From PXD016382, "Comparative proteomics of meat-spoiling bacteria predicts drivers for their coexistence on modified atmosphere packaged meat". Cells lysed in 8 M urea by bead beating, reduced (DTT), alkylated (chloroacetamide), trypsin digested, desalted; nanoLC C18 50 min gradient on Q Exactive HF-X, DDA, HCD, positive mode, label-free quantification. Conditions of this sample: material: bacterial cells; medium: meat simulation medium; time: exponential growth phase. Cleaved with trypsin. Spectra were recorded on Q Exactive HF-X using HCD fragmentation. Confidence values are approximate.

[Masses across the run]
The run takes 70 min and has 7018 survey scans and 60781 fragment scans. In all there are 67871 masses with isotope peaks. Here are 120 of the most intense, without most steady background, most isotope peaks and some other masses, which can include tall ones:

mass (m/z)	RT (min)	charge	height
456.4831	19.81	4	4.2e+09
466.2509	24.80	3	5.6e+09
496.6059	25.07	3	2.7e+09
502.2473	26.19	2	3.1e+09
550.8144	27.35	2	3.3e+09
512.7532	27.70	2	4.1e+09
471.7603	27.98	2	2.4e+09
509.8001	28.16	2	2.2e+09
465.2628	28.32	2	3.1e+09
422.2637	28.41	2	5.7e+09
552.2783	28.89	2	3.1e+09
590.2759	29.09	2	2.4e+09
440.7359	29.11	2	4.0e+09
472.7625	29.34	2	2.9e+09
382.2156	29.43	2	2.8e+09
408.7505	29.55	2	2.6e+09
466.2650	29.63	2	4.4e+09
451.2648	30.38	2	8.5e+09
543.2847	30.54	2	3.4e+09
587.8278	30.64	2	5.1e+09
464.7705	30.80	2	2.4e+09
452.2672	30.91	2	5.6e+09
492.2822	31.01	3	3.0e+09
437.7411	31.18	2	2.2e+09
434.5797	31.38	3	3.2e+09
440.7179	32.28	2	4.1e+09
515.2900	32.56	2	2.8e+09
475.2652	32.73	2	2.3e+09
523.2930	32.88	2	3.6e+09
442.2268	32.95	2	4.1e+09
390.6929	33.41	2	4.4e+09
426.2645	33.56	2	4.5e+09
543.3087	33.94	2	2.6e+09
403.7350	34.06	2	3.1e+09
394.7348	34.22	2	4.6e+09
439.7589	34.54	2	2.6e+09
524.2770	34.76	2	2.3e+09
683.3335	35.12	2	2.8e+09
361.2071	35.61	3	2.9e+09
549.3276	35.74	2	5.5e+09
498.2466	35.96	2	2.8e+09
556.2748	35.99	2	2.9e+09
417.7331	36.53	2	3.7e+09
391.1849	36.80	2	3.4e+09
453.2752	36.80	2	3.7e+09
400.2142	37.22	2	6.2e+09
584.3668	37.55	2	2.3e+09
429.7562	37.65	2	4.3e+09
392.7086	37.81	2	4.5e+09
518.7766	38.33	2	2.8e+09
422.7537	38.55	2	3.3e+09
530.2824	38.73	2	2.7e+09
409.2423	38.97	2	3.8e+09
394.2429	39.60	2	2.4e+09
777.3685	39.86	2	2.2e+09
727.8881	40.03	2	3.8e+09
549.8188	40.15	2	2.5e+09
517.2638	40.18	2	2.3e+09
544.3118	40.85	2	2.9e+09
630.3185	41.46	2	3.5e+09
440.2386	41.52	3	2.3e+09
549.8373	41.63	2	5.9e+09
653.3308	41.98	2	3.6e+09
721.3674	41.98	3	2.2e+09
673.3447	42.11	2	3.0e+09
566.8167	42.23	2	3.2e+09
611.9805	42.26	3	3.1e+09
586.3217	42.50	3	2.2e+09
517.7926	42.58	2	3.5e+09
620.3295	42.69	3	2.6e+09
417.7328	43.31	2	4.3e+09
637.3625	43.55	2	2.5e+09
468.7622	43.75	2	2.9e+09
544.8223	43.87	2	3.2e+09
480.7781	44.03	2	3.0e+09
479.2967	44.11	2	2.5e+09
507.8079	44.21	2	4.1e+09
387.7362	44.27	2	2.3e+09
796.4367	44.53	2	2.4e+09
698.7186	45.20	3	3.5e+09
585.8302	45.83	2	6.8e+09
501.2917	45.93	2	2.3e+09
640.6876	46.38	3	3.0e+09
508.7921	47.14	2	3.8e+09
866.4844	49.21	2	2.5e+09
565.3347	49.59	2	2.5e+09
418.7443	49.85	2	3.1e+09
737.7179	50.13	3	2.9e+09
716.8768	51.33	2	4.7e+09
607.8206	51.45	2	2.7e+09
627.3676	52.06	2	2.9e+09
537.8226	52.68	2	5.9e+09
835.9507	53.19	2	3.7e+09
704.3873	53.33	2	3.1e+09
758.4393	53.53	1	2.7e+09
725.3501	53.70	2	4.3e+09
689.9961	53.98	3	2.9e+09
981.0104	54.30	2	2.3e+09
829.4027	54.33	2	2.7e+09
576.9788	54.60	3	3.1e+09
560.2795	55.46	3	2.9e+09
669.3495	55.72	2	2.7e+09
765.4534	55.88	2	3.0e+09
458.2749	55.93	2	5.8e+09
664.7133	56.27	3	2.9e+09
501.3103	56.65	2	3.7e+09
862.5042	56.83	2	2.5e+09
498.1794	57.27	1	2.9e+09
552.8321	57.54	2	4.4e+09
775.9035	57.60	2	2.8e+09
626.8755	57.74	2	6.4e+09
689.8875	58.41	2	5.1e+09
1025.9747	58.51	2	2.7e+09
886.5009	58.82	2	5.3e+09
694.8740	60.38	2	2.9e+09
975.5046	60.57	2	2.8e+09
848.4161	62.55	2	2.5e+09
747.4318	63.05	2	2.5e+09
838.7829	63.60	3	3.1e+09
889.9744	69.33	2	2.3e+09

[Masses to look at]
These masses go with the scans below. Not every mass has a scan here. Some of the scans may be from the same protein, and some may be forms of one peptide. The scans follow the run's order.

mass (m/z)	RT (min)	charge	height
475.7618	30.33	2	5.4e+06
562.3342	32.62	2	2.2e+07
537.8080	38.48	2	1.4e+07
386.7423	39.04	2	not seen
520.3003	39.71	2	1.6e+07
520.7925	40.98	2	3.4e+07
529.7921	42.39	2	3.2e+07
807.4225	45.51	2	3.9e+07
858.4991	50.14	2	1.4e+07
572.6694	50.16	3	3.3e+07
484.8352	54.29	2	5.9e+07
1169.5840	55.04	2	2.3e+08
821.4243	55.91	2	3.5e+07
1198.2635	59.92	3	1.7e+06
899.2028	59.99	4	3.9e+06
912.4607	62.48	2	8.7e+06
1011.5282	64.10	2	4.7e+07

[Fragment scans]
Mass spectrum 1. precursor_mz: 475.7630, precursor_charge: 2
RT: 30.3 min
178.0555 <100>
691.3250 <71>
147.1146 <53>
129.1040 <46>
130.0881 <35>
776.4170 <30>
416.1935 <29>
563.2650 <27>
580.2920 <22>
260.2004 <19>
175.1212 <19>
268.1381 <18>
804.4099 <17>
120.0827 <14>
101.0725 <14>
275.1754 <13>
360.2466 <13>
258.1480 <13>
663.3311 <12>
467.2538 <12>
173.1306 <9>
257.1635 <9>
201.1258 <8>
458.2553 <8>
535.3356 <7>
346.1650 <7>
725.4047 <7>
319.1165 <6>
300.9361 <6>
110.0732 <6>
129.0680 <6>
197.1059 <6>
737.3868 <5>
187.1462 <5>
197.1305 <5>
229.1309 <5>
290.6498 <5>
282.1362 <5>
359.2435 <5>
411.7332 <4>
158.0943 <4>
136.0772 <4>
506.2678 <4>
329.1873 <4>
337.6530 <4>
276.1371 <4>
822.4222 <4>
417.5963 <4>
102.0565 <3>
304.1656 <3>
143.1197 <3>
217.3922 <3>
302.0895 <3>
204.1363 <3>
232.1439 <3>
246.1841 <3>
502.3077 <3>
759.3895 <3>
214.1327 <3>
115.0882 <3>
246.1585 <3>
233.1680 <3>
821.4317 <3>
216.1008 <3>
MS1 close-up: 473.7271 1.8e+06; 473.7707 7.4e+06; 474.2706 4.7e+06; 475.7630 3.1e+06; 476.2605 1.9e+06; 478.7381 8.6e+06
Suggested sequence: GRSDFQIK (confidence 0.99)
Fragment assignments: 691.3250 -> b6, 147.1146 -> y1, 129.1040 -> y1-H2O, 130.0881 -> y1-NH3, 776.4170 -> a7, 416.1935 -> b4, 563.2650 -> b5, 260.2004 -> y2, 804.4099 -> b7, 120.0827 -> immonium F, 101.0725 -> immonium Q, 663.3311 -> a6, 467.2538 -> parent-NH3 2+, 535.3356 -> y4, 346.1650 -> b6 2+, 197.1059 -> b2-NH3, 737.3868 -> y6, 282.1362 -> b5 2+, 337.6530 -> b6-NH3 2+, 214.1327 -> b2

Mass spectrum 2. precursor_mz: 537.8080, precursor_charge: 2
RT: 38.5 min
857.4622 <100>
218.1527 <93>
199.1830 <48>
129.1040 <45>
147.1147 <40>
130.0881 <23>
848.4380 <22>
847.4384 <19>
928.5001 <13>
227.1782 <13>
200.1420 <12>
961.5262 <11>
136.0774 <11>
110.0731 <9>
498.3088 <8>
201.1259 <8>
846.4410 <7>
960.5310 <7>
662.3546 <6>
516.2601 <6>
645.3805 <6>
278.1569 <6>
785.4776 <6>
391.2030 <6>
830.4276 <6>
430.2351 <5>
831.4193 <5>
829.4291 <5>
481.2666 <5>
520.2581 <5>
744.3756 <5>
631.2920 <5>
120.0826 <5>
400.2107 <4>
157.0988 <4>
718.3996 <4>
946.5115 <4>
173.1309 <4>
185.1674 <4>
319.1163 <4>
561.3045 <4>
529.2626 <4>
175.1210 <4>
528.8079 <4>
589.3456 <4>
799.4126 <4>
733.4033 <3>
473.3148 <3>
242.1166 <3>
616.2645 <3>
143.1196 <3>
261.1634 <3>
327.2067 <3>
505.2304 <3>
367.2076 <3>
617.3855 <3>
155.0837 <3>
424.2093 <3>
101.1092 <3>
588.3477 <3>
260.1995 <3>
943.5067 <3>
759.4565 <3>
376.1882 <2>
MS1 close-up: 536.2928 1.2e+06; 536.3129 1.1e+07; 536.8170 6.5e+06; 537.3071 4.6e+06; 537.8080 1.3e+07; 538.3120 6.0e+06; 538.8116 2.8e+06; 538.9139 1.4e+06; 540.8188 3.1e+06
Suggested sequence: LLDRFPDAK (confidence 0.99)
Fragment assignments: 857.4622 -> b7, 218.1527 -> y2, 199.1830 -> a2, 129.1040 -> y1-H2O, 147.1147 -> y1, 130.0881 -> y1-NH3, 848.4380 -> y7, 928.5001 -> b8, 227.1782 -> b2, 200.1420 -> y2-H2O, 961.5262 -> y8, 498.3088 -> b4, 201.1259 -> y2-NH3, 516.2601 -> int DRFP, 645.3805 -> b5, 830.4276 -> y7-H2O, 430.2351 -> y4, 481.2666 -> y8 2+, 120.0826 -> immonium F, 733.4033 -> y6, 367.2076 -> y6 2+, 617.3855 -> a5, 101.1092 -> immonium K, 943.5067 -> y8-H2O

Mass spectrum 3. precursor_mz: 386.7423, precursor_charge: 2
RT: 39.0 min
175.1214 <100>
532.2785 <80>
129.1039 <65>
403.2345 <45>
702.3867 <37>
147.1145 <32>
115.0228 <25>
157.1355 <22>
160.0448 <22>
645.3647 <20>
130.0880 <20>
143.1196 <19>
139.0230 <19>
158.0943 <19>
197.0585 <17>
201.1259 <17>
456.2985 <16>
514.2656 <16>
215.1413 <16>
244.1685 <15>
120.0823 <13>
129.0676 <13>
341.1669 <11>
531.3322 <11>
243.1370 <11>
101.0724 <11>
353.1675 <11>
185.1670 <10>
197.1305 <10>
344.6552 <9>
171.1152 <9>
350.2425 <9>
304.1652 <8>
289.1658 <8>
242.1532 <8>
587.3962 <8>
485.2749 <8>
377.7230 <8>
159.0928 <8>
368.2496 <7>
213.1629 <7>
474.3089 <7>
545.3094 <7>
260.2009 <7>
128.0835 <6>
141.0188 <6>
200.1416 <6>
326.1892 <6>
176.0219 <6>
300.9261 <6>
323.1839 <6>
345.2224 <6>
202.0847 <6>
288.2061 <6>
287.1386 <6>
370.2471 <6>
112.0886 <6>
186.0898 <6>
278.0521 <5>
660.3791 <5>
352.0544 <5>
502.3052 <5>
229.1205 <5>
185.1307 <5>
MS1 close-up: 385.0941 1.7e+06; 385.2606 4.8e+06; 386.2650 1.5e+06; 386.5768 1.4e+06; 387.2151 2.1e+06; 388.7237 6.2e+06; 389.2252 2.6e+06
Suggested sequence: KAAVVER (confidence 0.98)
Fragment assignments: 175.1214 -> y1, 403.2345 -> y3, 158.0943 -> y1-NH3, 304.1652 -> y2, 242.1532 -> int AAV, 485.2749 -> y4-NH3, 200.1416 -> b2, 287.1386 -> y2-NH3, 370.2471 -> b4, 112.0886 -> immonium R-NH3, 502.3052 -> y4

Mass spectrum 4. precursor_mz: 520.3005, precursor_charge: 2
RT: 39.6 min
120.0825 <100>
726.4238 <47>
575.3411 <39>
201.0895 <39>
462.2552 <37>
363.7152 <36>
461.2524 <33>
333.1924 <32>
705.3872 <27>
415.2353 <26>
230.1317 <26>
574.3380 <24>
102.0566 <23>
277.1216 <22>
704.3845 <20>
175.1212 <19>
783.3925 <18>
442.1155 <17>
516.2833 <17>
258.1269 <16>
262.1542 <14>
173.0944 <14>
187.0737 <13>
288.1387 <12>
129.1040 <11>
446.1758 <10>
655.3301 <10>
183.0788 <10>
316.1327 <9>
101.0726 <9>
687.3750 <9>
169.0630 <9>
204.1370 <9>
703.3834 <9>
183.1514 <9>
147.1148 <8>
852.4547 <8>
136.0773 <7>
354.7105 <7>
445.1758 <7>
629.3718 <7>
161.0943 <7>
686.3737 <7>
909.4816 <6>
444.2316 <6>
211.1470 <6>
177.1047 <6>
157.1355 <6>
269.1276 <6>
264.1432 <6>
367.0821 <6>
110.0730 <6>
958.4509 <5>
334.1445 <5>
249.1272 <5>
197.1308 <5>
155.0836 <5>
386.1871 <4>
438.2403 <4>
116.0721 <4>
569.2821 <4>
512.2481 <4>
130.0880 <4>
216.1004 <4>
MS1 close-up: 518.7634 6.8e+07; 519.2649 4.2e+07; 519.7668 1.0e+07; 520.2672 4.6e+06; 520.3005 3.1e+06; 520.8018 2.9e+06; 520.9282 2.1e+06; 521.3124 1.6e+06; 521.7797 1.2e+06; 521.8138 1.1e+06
Suggested sequence: EALPLTPNGK (confidence 0.99)
Fragment assignments: 726.4238 -> y7, 201.0895 -> b2, 363.7152 -> y7 2+, 415.2353 -> y4, 102.0566 -> a1, 516.2833 -> y5, 173.0944 -> a2, 129.1040 -> y1-H2O, 183.0788 -> b2-H2O, 204.1370 -> y2, 147.1148 -> y1, 354.7105 -> y7-H2O 2+, 629.3718 -> y6, 269.1276 -> int PNG, 130.0880 -> y1-NH3

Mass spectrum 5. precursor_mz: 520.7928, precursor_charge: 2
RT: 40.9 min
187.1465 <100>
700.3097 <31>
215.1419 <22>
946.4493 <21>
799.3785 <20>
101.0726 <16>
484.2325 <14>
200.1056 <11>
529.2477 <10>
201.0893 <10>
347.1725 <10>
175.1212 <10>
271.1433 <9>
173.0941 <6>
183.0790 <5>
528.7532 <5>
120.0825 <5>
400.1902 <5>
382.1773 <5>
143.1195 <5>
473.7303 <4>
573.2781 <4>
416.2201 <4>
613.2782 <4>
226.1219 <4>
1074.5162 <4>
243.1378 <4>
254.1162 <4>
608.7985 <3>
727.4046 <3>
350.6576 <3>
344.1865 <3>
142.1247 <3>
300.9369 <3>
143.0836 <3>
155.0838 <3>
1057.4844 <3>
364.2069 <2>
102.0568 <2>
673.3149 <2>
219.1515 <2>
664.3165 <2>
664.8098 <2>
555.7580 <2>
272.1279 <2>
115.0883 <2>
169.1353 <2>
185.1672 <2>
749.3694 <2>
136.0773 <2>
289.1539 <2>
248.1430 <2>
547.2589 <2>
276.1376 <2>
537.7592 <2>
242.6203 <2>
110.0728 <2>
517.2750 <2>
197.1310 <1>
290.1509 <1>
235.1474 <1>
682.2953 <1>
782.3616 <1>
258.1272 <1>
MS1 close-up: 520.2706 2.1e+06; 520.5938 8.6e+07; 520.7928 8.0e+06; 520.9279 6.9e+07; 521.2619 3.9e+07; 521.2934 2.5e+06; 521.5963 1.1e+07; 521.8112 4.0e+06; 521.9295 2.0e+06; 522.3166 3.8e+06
Suggested sequence: no peptide assigned

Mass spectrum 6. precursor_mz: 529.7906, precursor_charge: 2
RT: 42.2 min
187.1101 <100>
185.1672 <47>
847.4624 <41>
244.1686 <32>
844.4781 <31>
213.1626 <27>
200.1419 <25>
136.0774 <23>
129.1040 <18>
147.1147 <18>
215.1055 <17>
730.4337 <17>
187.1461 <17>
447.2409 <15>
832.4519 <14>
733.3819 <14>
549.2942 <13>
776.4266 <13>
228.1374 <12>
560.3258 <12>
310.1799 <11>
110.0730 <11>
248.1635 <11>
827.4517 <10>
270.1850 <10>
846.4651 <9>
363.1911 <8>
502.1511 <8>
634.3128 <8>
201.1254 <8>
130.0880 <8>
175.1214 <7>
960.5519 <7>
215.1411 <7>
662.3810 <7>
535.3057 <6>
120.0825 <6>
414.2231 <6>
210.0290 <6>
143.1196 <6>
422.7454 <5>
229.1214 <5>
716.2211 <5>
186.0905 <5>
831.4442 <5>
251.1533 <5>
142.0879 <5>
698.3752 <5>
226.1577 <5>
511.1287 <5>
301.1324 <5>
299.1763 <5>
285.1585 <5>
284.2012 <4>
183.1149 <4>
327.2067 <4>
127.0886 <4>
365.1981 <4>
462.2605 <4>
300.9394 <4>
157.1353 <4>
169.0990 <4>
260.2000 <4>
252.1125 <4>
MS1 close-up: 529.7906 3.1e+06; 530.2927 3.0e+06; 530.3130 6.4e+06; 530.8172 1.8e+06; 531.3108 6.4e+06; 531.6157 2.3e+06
Suggested sequence: DVNGLLHYK (confidence 0.99)
Fragment assignments: 187.1101 -> a2, 844.4781 -> y7, 136.0774 -> immonium Y, 129.1040 -> y1-H2O, 147.1147 -> y1, 215.1055 -> b2, 730.4337 -> y6, 447.2409 -> y3, 560.3258 -> y4, 310.1799 -> y2, 110.0730 -> immonium H, 827.4517 -> y7-NH3, 130.0880 -> y1-NH3, 422.7454 -> y7 2+, 285.1585 -> int NGL
Probable co-eluting peptide: VLANLSVDTK [z=2] - 213.1626 -> b2, 248.1635 -> y2, 284.2012 -> b3, 363.1911 -> y3, 462.2605 -> y4, 549.2942 -> y5, 662.3810 -> y6, 776.4266 -> y7, 847.4624 -> y8, 960.5519 -> y9

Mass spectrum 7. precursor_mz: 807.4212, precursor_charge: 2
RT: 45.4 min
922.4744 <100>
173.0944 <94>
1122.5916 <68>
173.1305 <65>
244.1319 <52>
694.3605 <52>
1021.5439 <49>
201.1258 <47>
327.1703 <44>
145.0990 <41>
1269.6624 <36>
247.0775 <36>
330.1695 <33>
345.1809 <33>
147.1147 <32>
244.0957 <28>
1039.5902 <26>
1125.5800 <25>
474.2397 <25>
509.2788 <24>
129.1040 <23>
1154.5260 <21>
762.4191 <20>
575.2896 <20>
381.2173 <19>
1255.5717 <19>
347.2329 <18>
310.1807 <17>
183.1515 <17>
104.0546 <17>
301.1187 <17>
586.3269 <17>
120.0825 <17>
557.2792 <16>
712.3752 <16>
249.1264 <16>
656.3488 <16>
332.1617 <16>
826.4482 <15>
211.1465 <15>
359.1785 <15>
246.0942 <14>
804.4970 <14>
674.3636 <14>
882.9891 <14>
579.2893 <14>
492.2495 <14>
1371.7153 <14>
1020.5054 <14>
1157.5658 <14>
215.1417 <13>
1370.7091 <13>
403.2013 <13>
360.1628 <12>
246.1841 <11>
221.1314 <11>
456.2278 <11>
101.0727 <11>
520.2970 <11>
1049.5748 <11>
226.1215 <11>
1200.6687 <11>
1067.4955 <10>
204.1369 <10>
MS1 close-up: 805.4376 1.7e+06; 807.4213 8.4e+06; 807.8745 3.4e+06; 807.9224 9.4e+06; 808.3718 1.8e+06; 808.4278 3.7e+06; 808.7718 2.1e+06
Suggested sequence: TAATFTVIDGQQAYK (confidence 0.99)
Fragment assignments: 922.4744 -> y8, 173.0944 -> b2, 1122.5916 -> y10, 173.1305 -> int TV-CO, 244.1319 -> b3, 694.3605 -> y6, 1021.5439 -> y9, 201.1258 -> int TV, 327.1703 -> b4-H2O, 145.0990 -> a2, 1269.6624 -> y11, 345.1809 -> b4, 147.1147 -> y1, 474.2397 -> b5-H2O, 509.2788 -> y4, 129.1040 -> y1-H2O, 575.2896 -> b6-H2O, 381.2173 -> y3, 310.1807 -> y2, 301.1187 -> int DGQ, 120.0825 -> immonium F, 712.3752 -> y13-H2O 2+, 249.1264 -> int TF, 674.3636 -> b7-H2O, 492.2495 -> b5, 1371.7153 -> y12 iso1, 1370.7091 -> y12, 221.1314 -> int TF-CO, 101.0727 -> immonium Q, 226.1215 -> b3-H2O

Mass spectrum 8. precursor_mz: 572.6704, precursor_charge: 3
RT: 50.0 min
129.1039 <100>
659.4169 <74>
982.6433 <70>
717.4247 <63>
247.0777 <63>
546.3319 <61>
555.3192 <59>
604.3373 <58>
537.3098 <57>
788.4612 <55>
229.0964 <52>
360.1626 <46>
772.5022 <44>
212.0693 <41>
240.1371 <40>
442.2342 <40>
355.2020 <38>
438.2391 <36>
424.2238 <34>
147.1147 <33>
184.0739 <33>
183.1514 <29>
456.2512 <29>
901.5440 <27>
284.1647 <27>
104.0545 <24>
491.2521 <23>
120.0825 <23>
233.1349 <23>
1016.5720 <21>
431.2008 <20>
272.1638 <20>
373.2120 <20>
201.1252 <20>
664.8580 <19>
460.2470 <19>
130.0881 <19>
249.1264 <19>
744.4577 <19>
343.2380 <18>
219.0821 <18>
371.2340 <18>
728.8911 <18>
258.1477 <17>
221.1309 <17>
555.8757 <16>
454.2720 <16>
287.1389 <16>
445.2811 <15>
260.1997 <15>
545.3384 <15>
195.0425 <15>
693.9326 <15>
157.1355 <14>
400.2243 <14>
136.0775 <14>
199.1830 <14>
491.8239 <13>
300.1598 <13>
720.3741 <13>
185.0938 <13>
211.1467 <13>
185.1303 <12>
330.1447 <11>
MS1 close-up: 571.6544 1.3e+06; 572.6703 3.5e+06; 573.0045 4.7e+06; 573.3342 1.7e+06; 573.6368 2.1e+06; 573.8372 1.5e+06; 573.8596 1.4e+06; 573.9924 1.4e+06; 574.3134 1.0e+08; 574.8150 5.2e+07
Suggested sequence: NNTFEKPILLTNAIK (confidence 0.99)
Fragment assignments: 129.1039 -> y1-H2O, 659.4169 -> y6, 982.6433 -> y9, 546.3319 -> y5, 229.0964 -> b2, 772.5022 -> y7, 212.0693 -> b2-NH3, 355.2020 -> int EKP, 147.1147 -> y1, 120.0825 -> immonium F, 130.0881 -> y1-NH3, 744.4577 -> y13 2+, 555.8757 -> y10 2+, 287.1389 -> int TNA, 445.2811 -> y4, 260.1997 -> y2, 693.9326 -> y12 2+, 400.2243 -> int LTNA, 491.8239 -> y9 2+, 330.1447 -> b3

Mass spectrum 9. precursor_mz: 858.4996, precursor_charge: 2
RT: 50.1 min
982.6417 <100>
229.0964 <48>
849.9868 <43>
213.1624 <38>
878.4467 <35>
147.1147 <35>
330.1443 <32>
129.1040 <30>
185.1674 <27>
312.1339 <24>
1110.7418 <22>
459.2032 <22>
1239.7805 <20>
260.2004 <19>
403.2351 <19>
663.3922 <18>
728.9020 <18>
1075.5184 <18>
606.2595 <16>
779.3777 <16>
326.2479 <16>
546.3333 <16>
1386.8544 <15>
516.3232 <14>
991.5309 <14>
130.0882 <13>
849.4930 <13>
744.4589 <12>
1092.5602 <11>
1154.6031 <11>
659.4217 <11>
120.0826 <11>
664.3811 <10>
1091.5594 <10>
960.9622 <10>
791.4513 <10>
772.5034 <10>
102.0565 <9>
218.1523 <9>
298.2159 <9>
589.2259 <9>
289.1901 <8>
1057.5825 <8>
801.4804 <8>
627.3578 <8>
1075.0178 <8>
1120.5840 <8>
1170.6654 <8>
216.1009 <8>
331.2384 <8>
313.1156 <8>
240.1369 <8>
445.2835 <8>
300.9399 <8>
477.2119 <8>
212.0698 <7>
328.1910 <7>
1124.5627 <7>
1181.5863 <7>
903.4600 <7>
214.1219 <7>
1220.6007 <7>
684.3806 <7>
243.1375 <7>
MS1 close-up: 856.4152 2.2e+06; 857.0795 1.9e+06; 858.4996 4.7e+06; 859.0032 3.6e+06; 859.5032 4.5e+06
Same neutral mass as scan 8, in a different charge state and at about the same time. Shared peaks include scan 8's y1, y2, y4, y5, y6, y7, y9 and y13 2+.
Suggested sequence: NNTFEKPILLTNAIK (confidence 0.99)
Fragment assignments: 982.6417 -> y9, 229.0964 -> b2, 849.9868 -> parent-NH3 2+, 147.1147 -> y1, 330.1443 -> b3, 129.1040 -> y1-H2O, 312.1339 -> b3-H2O, 1110.7418 -> y10, 459.2032 -> b4-H2O, 1239.7805 -> y11, 260.2004 -> y2, 728.9020 -> b13 2+, 606.2595 -> b5, 546.3333 -> y5, 1386.8544 -> y12, 130.0882 -> y1-NH3, 849.4930 -> parent-H2O 2+, 744.4589 -> y13 2+, 659.4217 -> y6, 120.0826 -> immonium F, 772.5034 -> y7, 102.0565 -> immonium E, 1057.5825 -> b9, 801.4804 -> y14 2+, 627.3578 -> b11-H2O 2+, 1170.6654 -> b10, 216.1009 -> int NT, 331.2384 -> y3, 313.1156 -> b3-NH3, 445.2835 -> y4, 477.2119 -> b4, 212.0698 -> b2-NH3, 684.3806 -> b12-H2O 2+

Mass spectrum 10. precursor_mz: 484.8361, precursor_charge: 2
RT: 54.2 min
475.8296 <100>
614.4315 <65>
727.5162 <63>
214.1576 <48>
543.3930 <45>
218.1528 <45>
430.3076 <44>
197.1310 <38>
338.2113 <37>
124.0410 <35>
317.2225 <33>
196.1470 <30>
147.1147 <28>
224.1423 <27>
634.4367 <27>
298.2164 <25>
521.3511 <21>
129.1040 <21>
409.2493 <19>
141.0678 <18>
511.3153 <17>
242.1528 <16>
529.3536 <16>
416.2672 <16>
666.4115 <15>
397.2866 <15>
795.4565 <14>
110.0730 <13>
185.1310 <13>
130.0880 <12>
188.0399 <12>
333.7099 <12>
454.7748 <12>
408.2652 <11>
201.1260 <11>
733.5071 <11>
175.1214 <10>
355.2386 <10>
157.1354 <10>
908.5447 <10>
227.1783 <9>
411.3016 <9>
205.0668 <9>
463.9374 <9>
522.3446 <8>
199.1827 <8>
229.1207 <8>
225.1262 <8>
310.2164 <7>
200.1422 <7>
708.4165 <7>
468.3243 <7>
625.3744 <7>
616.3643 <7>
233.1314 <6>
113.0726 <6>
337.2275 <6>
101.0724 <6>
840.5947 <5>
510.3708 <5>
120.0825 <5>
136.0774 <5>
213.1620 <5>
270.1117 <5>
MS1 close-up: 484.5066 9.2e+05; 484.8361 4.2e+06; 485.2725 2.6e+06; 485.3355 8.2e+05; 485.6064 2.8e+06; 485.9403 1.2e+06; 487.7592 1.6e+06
Suggested sequence: QLLAIIVAK (confidence 0.99)
Fragment assignments: 475.8296 -> parent-H2O 2+, 614.4315 -> y6, 727.5162 -> y7, 214.1576 -> a2, 543.3930 -> y5, 218.1528 -> y2, 430.3076 -> y4, 338.2113 -> b3-NH3, 317.2225 -> y3, 147.1147 -> y1, 224.1423 -> b2-H2O, 634.4367 -> b6-H2O, 298.2164 -> int LLA, 521.3511 -> b5-H2O, 129.1040 -> y1-H2O, 409.2493 -> b4-NH3, 242.1528 -> b2, 397.2866 -> int AIIV, 185.1310 -> int LA, 130.0880 -> y1-NH3, 408.2652 -> b4-H2O, 201.1260 -> y2-NH3, 733.5071 -> b7-H2O, 355.2386 -> b3, 157.1354 -> int LA-CO, 227.1783 -> int LL, 411.3016 -> int LLAI, 199.1827 -> int LL-CO, 225.1262 -> b2-NH3, 200.1422 -> y2-H2O, 337.2275 -> b3-H2O, 101.0724 -> a1, 840.5947 -> y8, 213.1620 -> int IV
Probable co-eluting peptide: GM[Oxidation]EVLLEHLLQR [z=3] - 175.1214 -> y1, 205.0668 -> b2, 416.2672 -> y3, 529.3536 -> y4, 666.4115 -> y5, 795.4565 -> y6, 908.5447 -> y7

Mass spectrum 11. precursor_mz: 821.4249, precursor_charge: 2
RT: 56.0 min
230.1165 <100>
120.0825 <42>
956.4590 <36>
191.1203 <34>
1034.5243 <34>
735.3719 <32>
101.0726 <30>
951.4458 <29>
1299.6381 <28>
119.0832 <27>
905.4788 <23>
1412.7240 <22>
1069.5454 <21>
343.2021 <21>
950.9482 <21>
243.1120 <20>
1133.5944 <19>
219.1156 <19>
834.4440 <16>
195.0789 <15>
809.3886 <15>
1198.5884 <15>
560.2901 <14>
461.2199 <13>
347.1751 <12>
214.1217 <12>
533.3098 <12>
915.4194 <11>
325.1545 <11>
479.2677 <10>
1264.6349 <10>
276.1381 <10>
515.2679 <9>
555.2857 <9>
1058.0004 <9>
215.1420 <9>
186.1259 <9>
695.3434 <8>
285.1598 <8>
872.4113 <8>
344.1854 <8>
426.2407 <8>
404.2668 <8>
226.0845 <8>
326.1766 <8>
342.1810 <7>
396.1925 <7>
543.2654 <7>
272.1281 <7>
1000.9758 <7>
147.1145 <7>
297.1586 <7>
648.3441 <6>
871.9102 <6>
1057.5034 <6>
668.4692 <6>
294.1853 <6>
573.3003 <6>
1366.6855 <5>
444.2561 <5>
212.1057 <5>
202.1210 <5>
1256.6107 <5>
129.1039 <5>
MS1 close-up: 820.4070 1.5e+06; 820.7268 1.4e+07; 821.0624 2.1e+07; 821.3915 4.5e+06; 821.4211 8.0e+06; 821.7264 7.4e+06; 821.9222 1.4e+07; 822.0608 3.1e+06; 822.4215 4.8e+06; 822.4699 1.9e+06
Suggested sequence: TQLTEIFNTDNAFK (confidence 0.90)
Fragment assignments: 230.1165 -> b2, 120.0825 -> immonium F, 956.4590 -> y8, 101.0726 -> immonium Q, 1299.6381 -> y11, 1412.7240 -> y12, 1069.5454 -> y9, 343.2021 -> b3, 809.3886 -> y7, 1198.5884 -> y10, 479.2677 -> y4, 555.2857 -> b5-H2O, 695.3434 -> y6, 344.1854 -> int LTE, 426.2407 -> b4-H2O, 326.1766 -> b3-NH3, 396.1925 -> y7-H2O 2+, 147.1145 -> y1, 294.1853 -> y2, 573.3003 -> b5, 212.1057 -> b2-H2O, 202.1210 -> a2, 129.1039 -> y1-H2O
Probable co-eluting peptide: AFQNVASFDDTMVEAVSDETRK [z=3] - 219.1156 -> b2, 347.1751 -> b3, 404.2668 -> y3, 461.2199 -> b4, 533.3098 -> y4, 560.2901 -> b5, 648.3441 -> y5, 735.3719 -> y6, 834.4440 -> y7, 905.4788 -> y8, 1034.5243 -> y9, 1133.5944 -> y10, 1264.6349 -> y11

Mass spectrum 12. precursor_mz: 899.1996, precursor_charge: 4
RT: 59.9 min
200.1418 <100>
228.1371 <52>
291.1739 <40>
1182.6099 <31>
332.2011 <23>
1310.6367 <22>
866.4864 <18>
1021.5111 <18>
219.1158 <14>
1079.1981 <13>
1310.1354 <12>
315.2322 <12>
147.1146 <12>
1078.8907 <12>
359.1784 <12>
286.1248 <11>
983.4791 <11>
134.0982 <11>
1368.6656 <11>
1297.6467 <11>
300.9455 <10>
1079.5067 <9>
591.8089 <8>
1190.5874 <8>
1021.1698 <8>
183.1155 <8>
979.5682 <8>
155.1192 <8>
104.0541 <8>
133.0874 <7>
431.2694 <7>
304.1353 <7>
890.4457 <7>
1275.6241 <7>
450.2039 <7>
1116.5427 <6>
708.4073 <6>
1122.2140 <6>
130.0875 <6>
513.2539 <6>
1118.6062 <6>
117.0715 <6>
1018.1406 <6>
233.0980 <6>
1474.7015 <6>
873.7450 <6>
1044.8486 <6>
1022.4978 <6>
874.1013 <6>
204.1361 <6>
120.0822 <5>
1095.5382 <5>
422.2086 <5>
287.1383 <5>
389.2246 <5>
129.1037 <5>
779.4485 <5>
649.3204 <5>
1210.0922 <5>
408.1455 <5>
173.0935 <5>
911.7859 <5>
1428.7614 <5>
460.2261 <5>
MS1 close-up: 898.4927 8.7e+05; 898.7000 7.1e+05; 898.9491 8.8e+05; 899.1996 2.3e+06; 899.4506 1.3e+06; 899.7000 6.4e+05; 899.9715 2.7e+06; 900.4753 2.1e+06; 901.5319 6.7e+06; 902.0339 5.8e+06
Suggested sequence: NIMTAIDTIAETQGHTIAYDELGNTHTYEQLK via the M+2 peak (confidence 0.90)
Fragment assignments: 200.1418 -> a2, 228.1371 -> b2, 1310.6367 -> y23 2+ iso1, 1021.5111 -> y27 3+ iso1, 1310.1354 -> y23 2+, 147.1146 -> y1, 359.1784 -> b3, 286.1248 -> int MTA-H2O, 983.4791 -> y26 3+, 1190.5874 -> y10, 1021.1698 -> y27 3+, 104.0541 -> immonium M, 304.1353 -> int MTA, 1116.5427 -> y9-NH3, 1122.2140 -> y30 3+, 130.0875 -> y1-NH3, 513.2539 -> b5-H2O, 1474.7015 -> y26 2+, 873.7450 -> y23 3+, 1044.8486 -> y28 3+, 1095.5382 -> y19 2+, 287.1383 -> int TQG, 129.1037 -> y1-H2O, 1210.0922 -> y21 2+, 408.1455 -> int YDE, 460.2261 -> b4

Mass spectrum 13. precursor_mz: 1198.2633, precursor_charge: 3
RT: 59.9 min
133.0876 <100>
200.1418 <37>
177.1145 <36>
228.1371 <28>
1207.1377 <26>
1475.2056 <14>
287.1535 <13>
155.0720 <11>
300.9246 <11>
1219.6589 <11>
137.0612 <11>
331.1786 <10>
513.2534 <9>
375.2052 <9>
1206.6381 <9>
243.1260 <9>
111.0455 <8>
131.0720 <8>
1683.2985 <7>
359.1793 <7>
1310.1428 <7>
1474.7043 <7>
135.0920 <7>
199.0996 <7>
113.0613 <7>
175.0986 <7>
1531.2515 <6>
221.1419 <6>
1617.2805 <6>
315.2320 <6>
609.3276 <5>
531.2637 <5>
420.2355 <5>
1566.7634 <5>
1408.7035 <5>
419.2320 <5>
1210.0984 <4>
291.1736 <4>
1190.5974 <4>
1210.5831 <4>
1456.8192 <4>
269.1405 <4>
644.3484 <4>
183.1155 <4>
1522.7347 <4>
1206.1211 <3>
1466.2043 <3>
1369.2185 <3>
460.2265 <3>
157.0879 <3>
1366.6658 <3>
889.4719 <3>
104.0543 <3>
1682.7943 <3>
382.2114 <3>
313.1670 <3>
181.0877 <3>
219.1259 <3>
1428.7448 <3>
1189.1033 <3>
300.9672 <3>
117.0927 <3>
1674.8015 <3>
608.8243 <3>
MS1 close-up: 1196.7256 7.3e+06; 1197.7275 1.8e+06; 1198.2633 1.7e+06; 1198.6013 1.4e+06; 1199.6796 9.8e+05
Suggested sequence: NIMTAIDTIAETQGHTIAYDELGNTHTYEQLK via the M+1 peak (confidence 0.90)
Fragment assignments: 200.1418 -> a2, 228.1371 -> b2, 1475.2056 -> y26 2+ iso1, 331.1786 -> a3, 513.2534 -> b5-H2O, 1683.2985 -> y30 2+ iso1, 359.1793 -> b3, 1310.1428 -> y23 2+, 1474.7043 -> y26 2+, 1531.2515 -> y27 2+, 1617.2805 -> y29 2+, 531.2637 -> b5, 1566.7634 -> y28 2+, 1408.7035 -> y25-NH3 2+, 1210.0984 -> y21 2+, 1190.5974 -> y10, 644.3484 -> b6, 1522.7347 -> y27-NH3 2+, 1466.2043 -> y26-NH3 2+, 460.2265 -> b4, 1366.6658 -> y24 2+, 104.0543 -> immonium M, 1682.7943 -> y30 2+, 382.2114 -> y6-H2O 2+

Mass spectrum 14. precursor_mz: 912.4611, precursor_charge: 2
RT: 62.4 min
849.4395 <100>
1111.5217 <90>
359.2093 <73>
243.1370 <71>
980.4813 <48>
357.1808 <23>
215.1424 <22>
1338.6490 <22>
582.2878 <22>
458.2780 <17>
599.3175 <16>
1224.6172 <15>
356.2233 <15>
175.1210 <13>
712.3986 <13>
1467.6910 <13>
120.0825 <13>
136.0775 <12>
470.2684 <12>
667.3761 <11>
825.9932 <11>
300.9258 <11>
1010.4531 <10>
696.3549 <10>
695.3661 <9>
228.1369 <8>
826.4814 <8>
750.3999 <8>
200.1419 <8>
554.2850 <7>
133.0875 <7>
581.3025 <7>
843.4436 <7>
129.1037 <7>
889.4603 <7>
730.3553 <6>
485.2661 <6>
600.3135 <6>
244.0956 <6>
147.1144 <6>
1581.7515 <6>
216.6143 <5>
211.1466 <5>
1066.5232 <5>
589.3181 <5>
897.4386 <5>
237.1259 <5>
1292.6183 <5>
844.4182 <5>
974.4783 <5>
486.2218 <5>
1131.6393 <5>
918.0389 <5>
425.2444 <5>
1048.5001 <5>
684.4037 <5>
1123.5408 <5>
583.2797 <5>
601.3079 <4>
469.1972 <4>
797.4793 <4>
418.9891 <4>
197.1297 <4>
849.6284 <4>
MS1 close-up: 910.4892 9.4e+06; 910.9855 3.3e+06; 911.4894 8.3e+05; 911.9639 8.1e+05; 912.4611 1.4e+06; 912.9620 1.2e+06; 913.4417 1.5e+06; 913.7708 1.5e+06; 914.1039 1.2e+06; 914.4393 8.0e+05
Suggested sequence: LELENIMMPYMVPSR via the M+1 peak (confidence 0.99)
Fragment assignments: 849.4395 -> y7, 1111.5217 -> y9, 359.2093 -> y3, 243.1370 -> b2, 980.4813 -> y8, 357.1808 -> int LEN, 215.1424 -> a2, 1338.6490 -> y11, 582.2878 -> b5-NH3, 458.2780 -> y4, 599.3175 -> b5, 1224.6172 -> y10, 356.2233 -> b3, 175.1210 -> y1, 712.3986 -> b6, 1467.6910 -> y12, 136.0775 -> immonium Y, 470.2684 -> int LENI, 695.3661 -> b6-NH3, 228.1369 -> int NI, 200.1419 -> int NI-CO, 581.3025 -> b5-H2O, 843.4436 -> b7, 485.2661 -> b4, 244.0956 -> int EN, 589.3181 -> y5, 974.4783 -> b8, 486.2218 -> int ELEN, 684.4037 -> a6, 197.1297 -> int VP

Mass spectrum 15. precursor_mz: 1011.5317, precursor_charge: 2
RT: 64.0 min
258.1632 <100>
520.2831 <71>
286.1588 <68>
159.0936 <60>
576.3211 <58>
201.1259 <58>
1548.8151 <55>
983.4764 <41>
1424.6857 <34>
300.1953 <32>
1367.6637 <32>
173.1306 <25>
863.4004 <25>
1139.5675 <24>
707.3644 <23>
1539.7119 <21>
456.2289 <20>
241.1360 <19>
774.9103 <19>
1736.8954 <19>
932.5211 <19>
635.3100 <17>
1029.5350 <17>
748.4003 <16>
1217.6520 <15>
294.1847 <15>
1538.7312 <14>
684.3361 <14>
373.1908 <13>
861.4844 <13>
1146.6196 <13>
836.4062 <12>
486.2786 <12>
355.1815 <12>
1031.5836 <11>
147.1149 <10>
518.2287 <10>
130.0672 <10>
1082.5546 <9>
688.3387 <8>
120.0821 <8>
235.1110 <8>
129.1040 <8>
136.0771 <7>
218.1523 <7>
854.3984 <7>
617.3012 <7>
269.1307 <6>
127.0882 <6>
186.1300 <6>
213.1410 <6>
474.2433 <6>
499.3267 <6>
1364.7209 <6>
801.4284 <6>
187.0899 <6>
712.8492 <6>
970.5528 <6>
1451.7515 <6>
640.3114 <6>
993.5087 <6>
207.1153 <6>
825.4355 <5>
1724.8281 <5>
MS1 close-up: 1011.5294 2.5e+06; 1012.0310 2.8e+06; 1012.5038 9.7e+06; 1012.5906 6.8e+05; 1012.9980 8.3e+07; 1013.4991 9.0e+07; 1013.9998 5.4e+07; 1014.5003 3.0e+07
Suggested sequence: WVSTPSFADVALLDPEFK (confidence 0.99)
Fragment assignments: 258.1632 -> a2, 520.2831 -> y4, 286.1588 -> b2, 159.0936 -> immonium W, 1548.8151 -> y14, 456.2289 -> b4-H2O, 774.9103 -> y14 2+, 1736.8954 -> y16, 932.5211 -> y8, 635.3100 -> y5, 748.4003 -> y6, 1217.6520 -> y11, 294.1847 -> y2, 373.1908 -> b3, 861.4844 -> y7, 1146.6196 -> y10, 355.1815 -> b3-H2O, 1031.5836 -> y9, 147.1149 -> y1, 518.2287 -> int PSFAD, 120.0821 -> immonium F, 235.1110 -> int SF, 129.1040 -> y1-H2O, 617.3012 -> y5-H2O, 474.2433 -> b4, 1364.7209 -> y12, 1451.7515 -> y13, 640.3114 -> b6-H2O, 207.1153 -> int SF-CO, 825.4355 -> y15 2+
Probable co-eluting peptide: TVVWNGPMGVFEMPNFAK [z=2] - 201.1259 -> b2, 218.1523 -> y2, 300.1953 -> b3, 486.2786 -> b4, 576.3211 -> y5, 707.3644 -> y6, 836.4062 -> y7, 983.4764 -> y8, 1082.5546 -> y9, 1139.5675 -> y10, 1367.6637 -> y12, 1424.6857 -> y13, 1538.7312 -> y14

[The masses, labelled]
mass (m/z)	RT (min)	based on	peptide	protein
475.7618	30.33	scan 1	GRSDFQIK	dltA
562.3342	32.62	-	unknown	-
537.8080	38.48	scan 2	LLDRFPDAK	dltA
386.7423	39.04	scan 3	KAAVVER	rpsF
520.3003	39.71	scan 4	EALPLTPNGK	dltA
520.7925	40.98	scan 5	unknown	-
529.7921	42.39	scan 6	DVNGLLHYK	dltA
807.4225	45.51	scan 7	TAATFTVIDGQQAYK	dltA
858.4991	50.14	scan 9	NNTFEKPILLTNAIK	dltA
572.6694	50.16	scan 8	NNTFEKPILLTNAIK	dltA
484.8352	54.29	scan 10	QLLAIIVAK	dltA
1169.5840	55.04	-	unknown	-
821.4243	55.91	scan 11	TQLTEIFNTDNAFK	a variant or close relative of dltA
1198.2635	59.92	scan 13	NIMTAIDTIAETQGHTIAYDELGNTHTYEQLK via the M+1 peak	dltA
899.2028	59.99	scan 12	NIMTAIDTIAETQGHTIAYDELGNTHTYEQLK via the M+2 peak	dltA
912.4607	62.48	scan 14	LELENIMMPYMVPSR via the M+1 peak	a variant or close relative of dltA
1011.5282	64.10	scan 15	WVSTPSFADVALLDPEFK	dltA

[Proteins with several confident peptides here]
- Scans 1, 2, 4, 6, 7, 8, 9, 10, 11, 12, 13, 14 and 15: 11 peptides of D-alanine--D-alanyl carrier protein ligase (dltA, A0ABP2B4D5) or of its close relatives.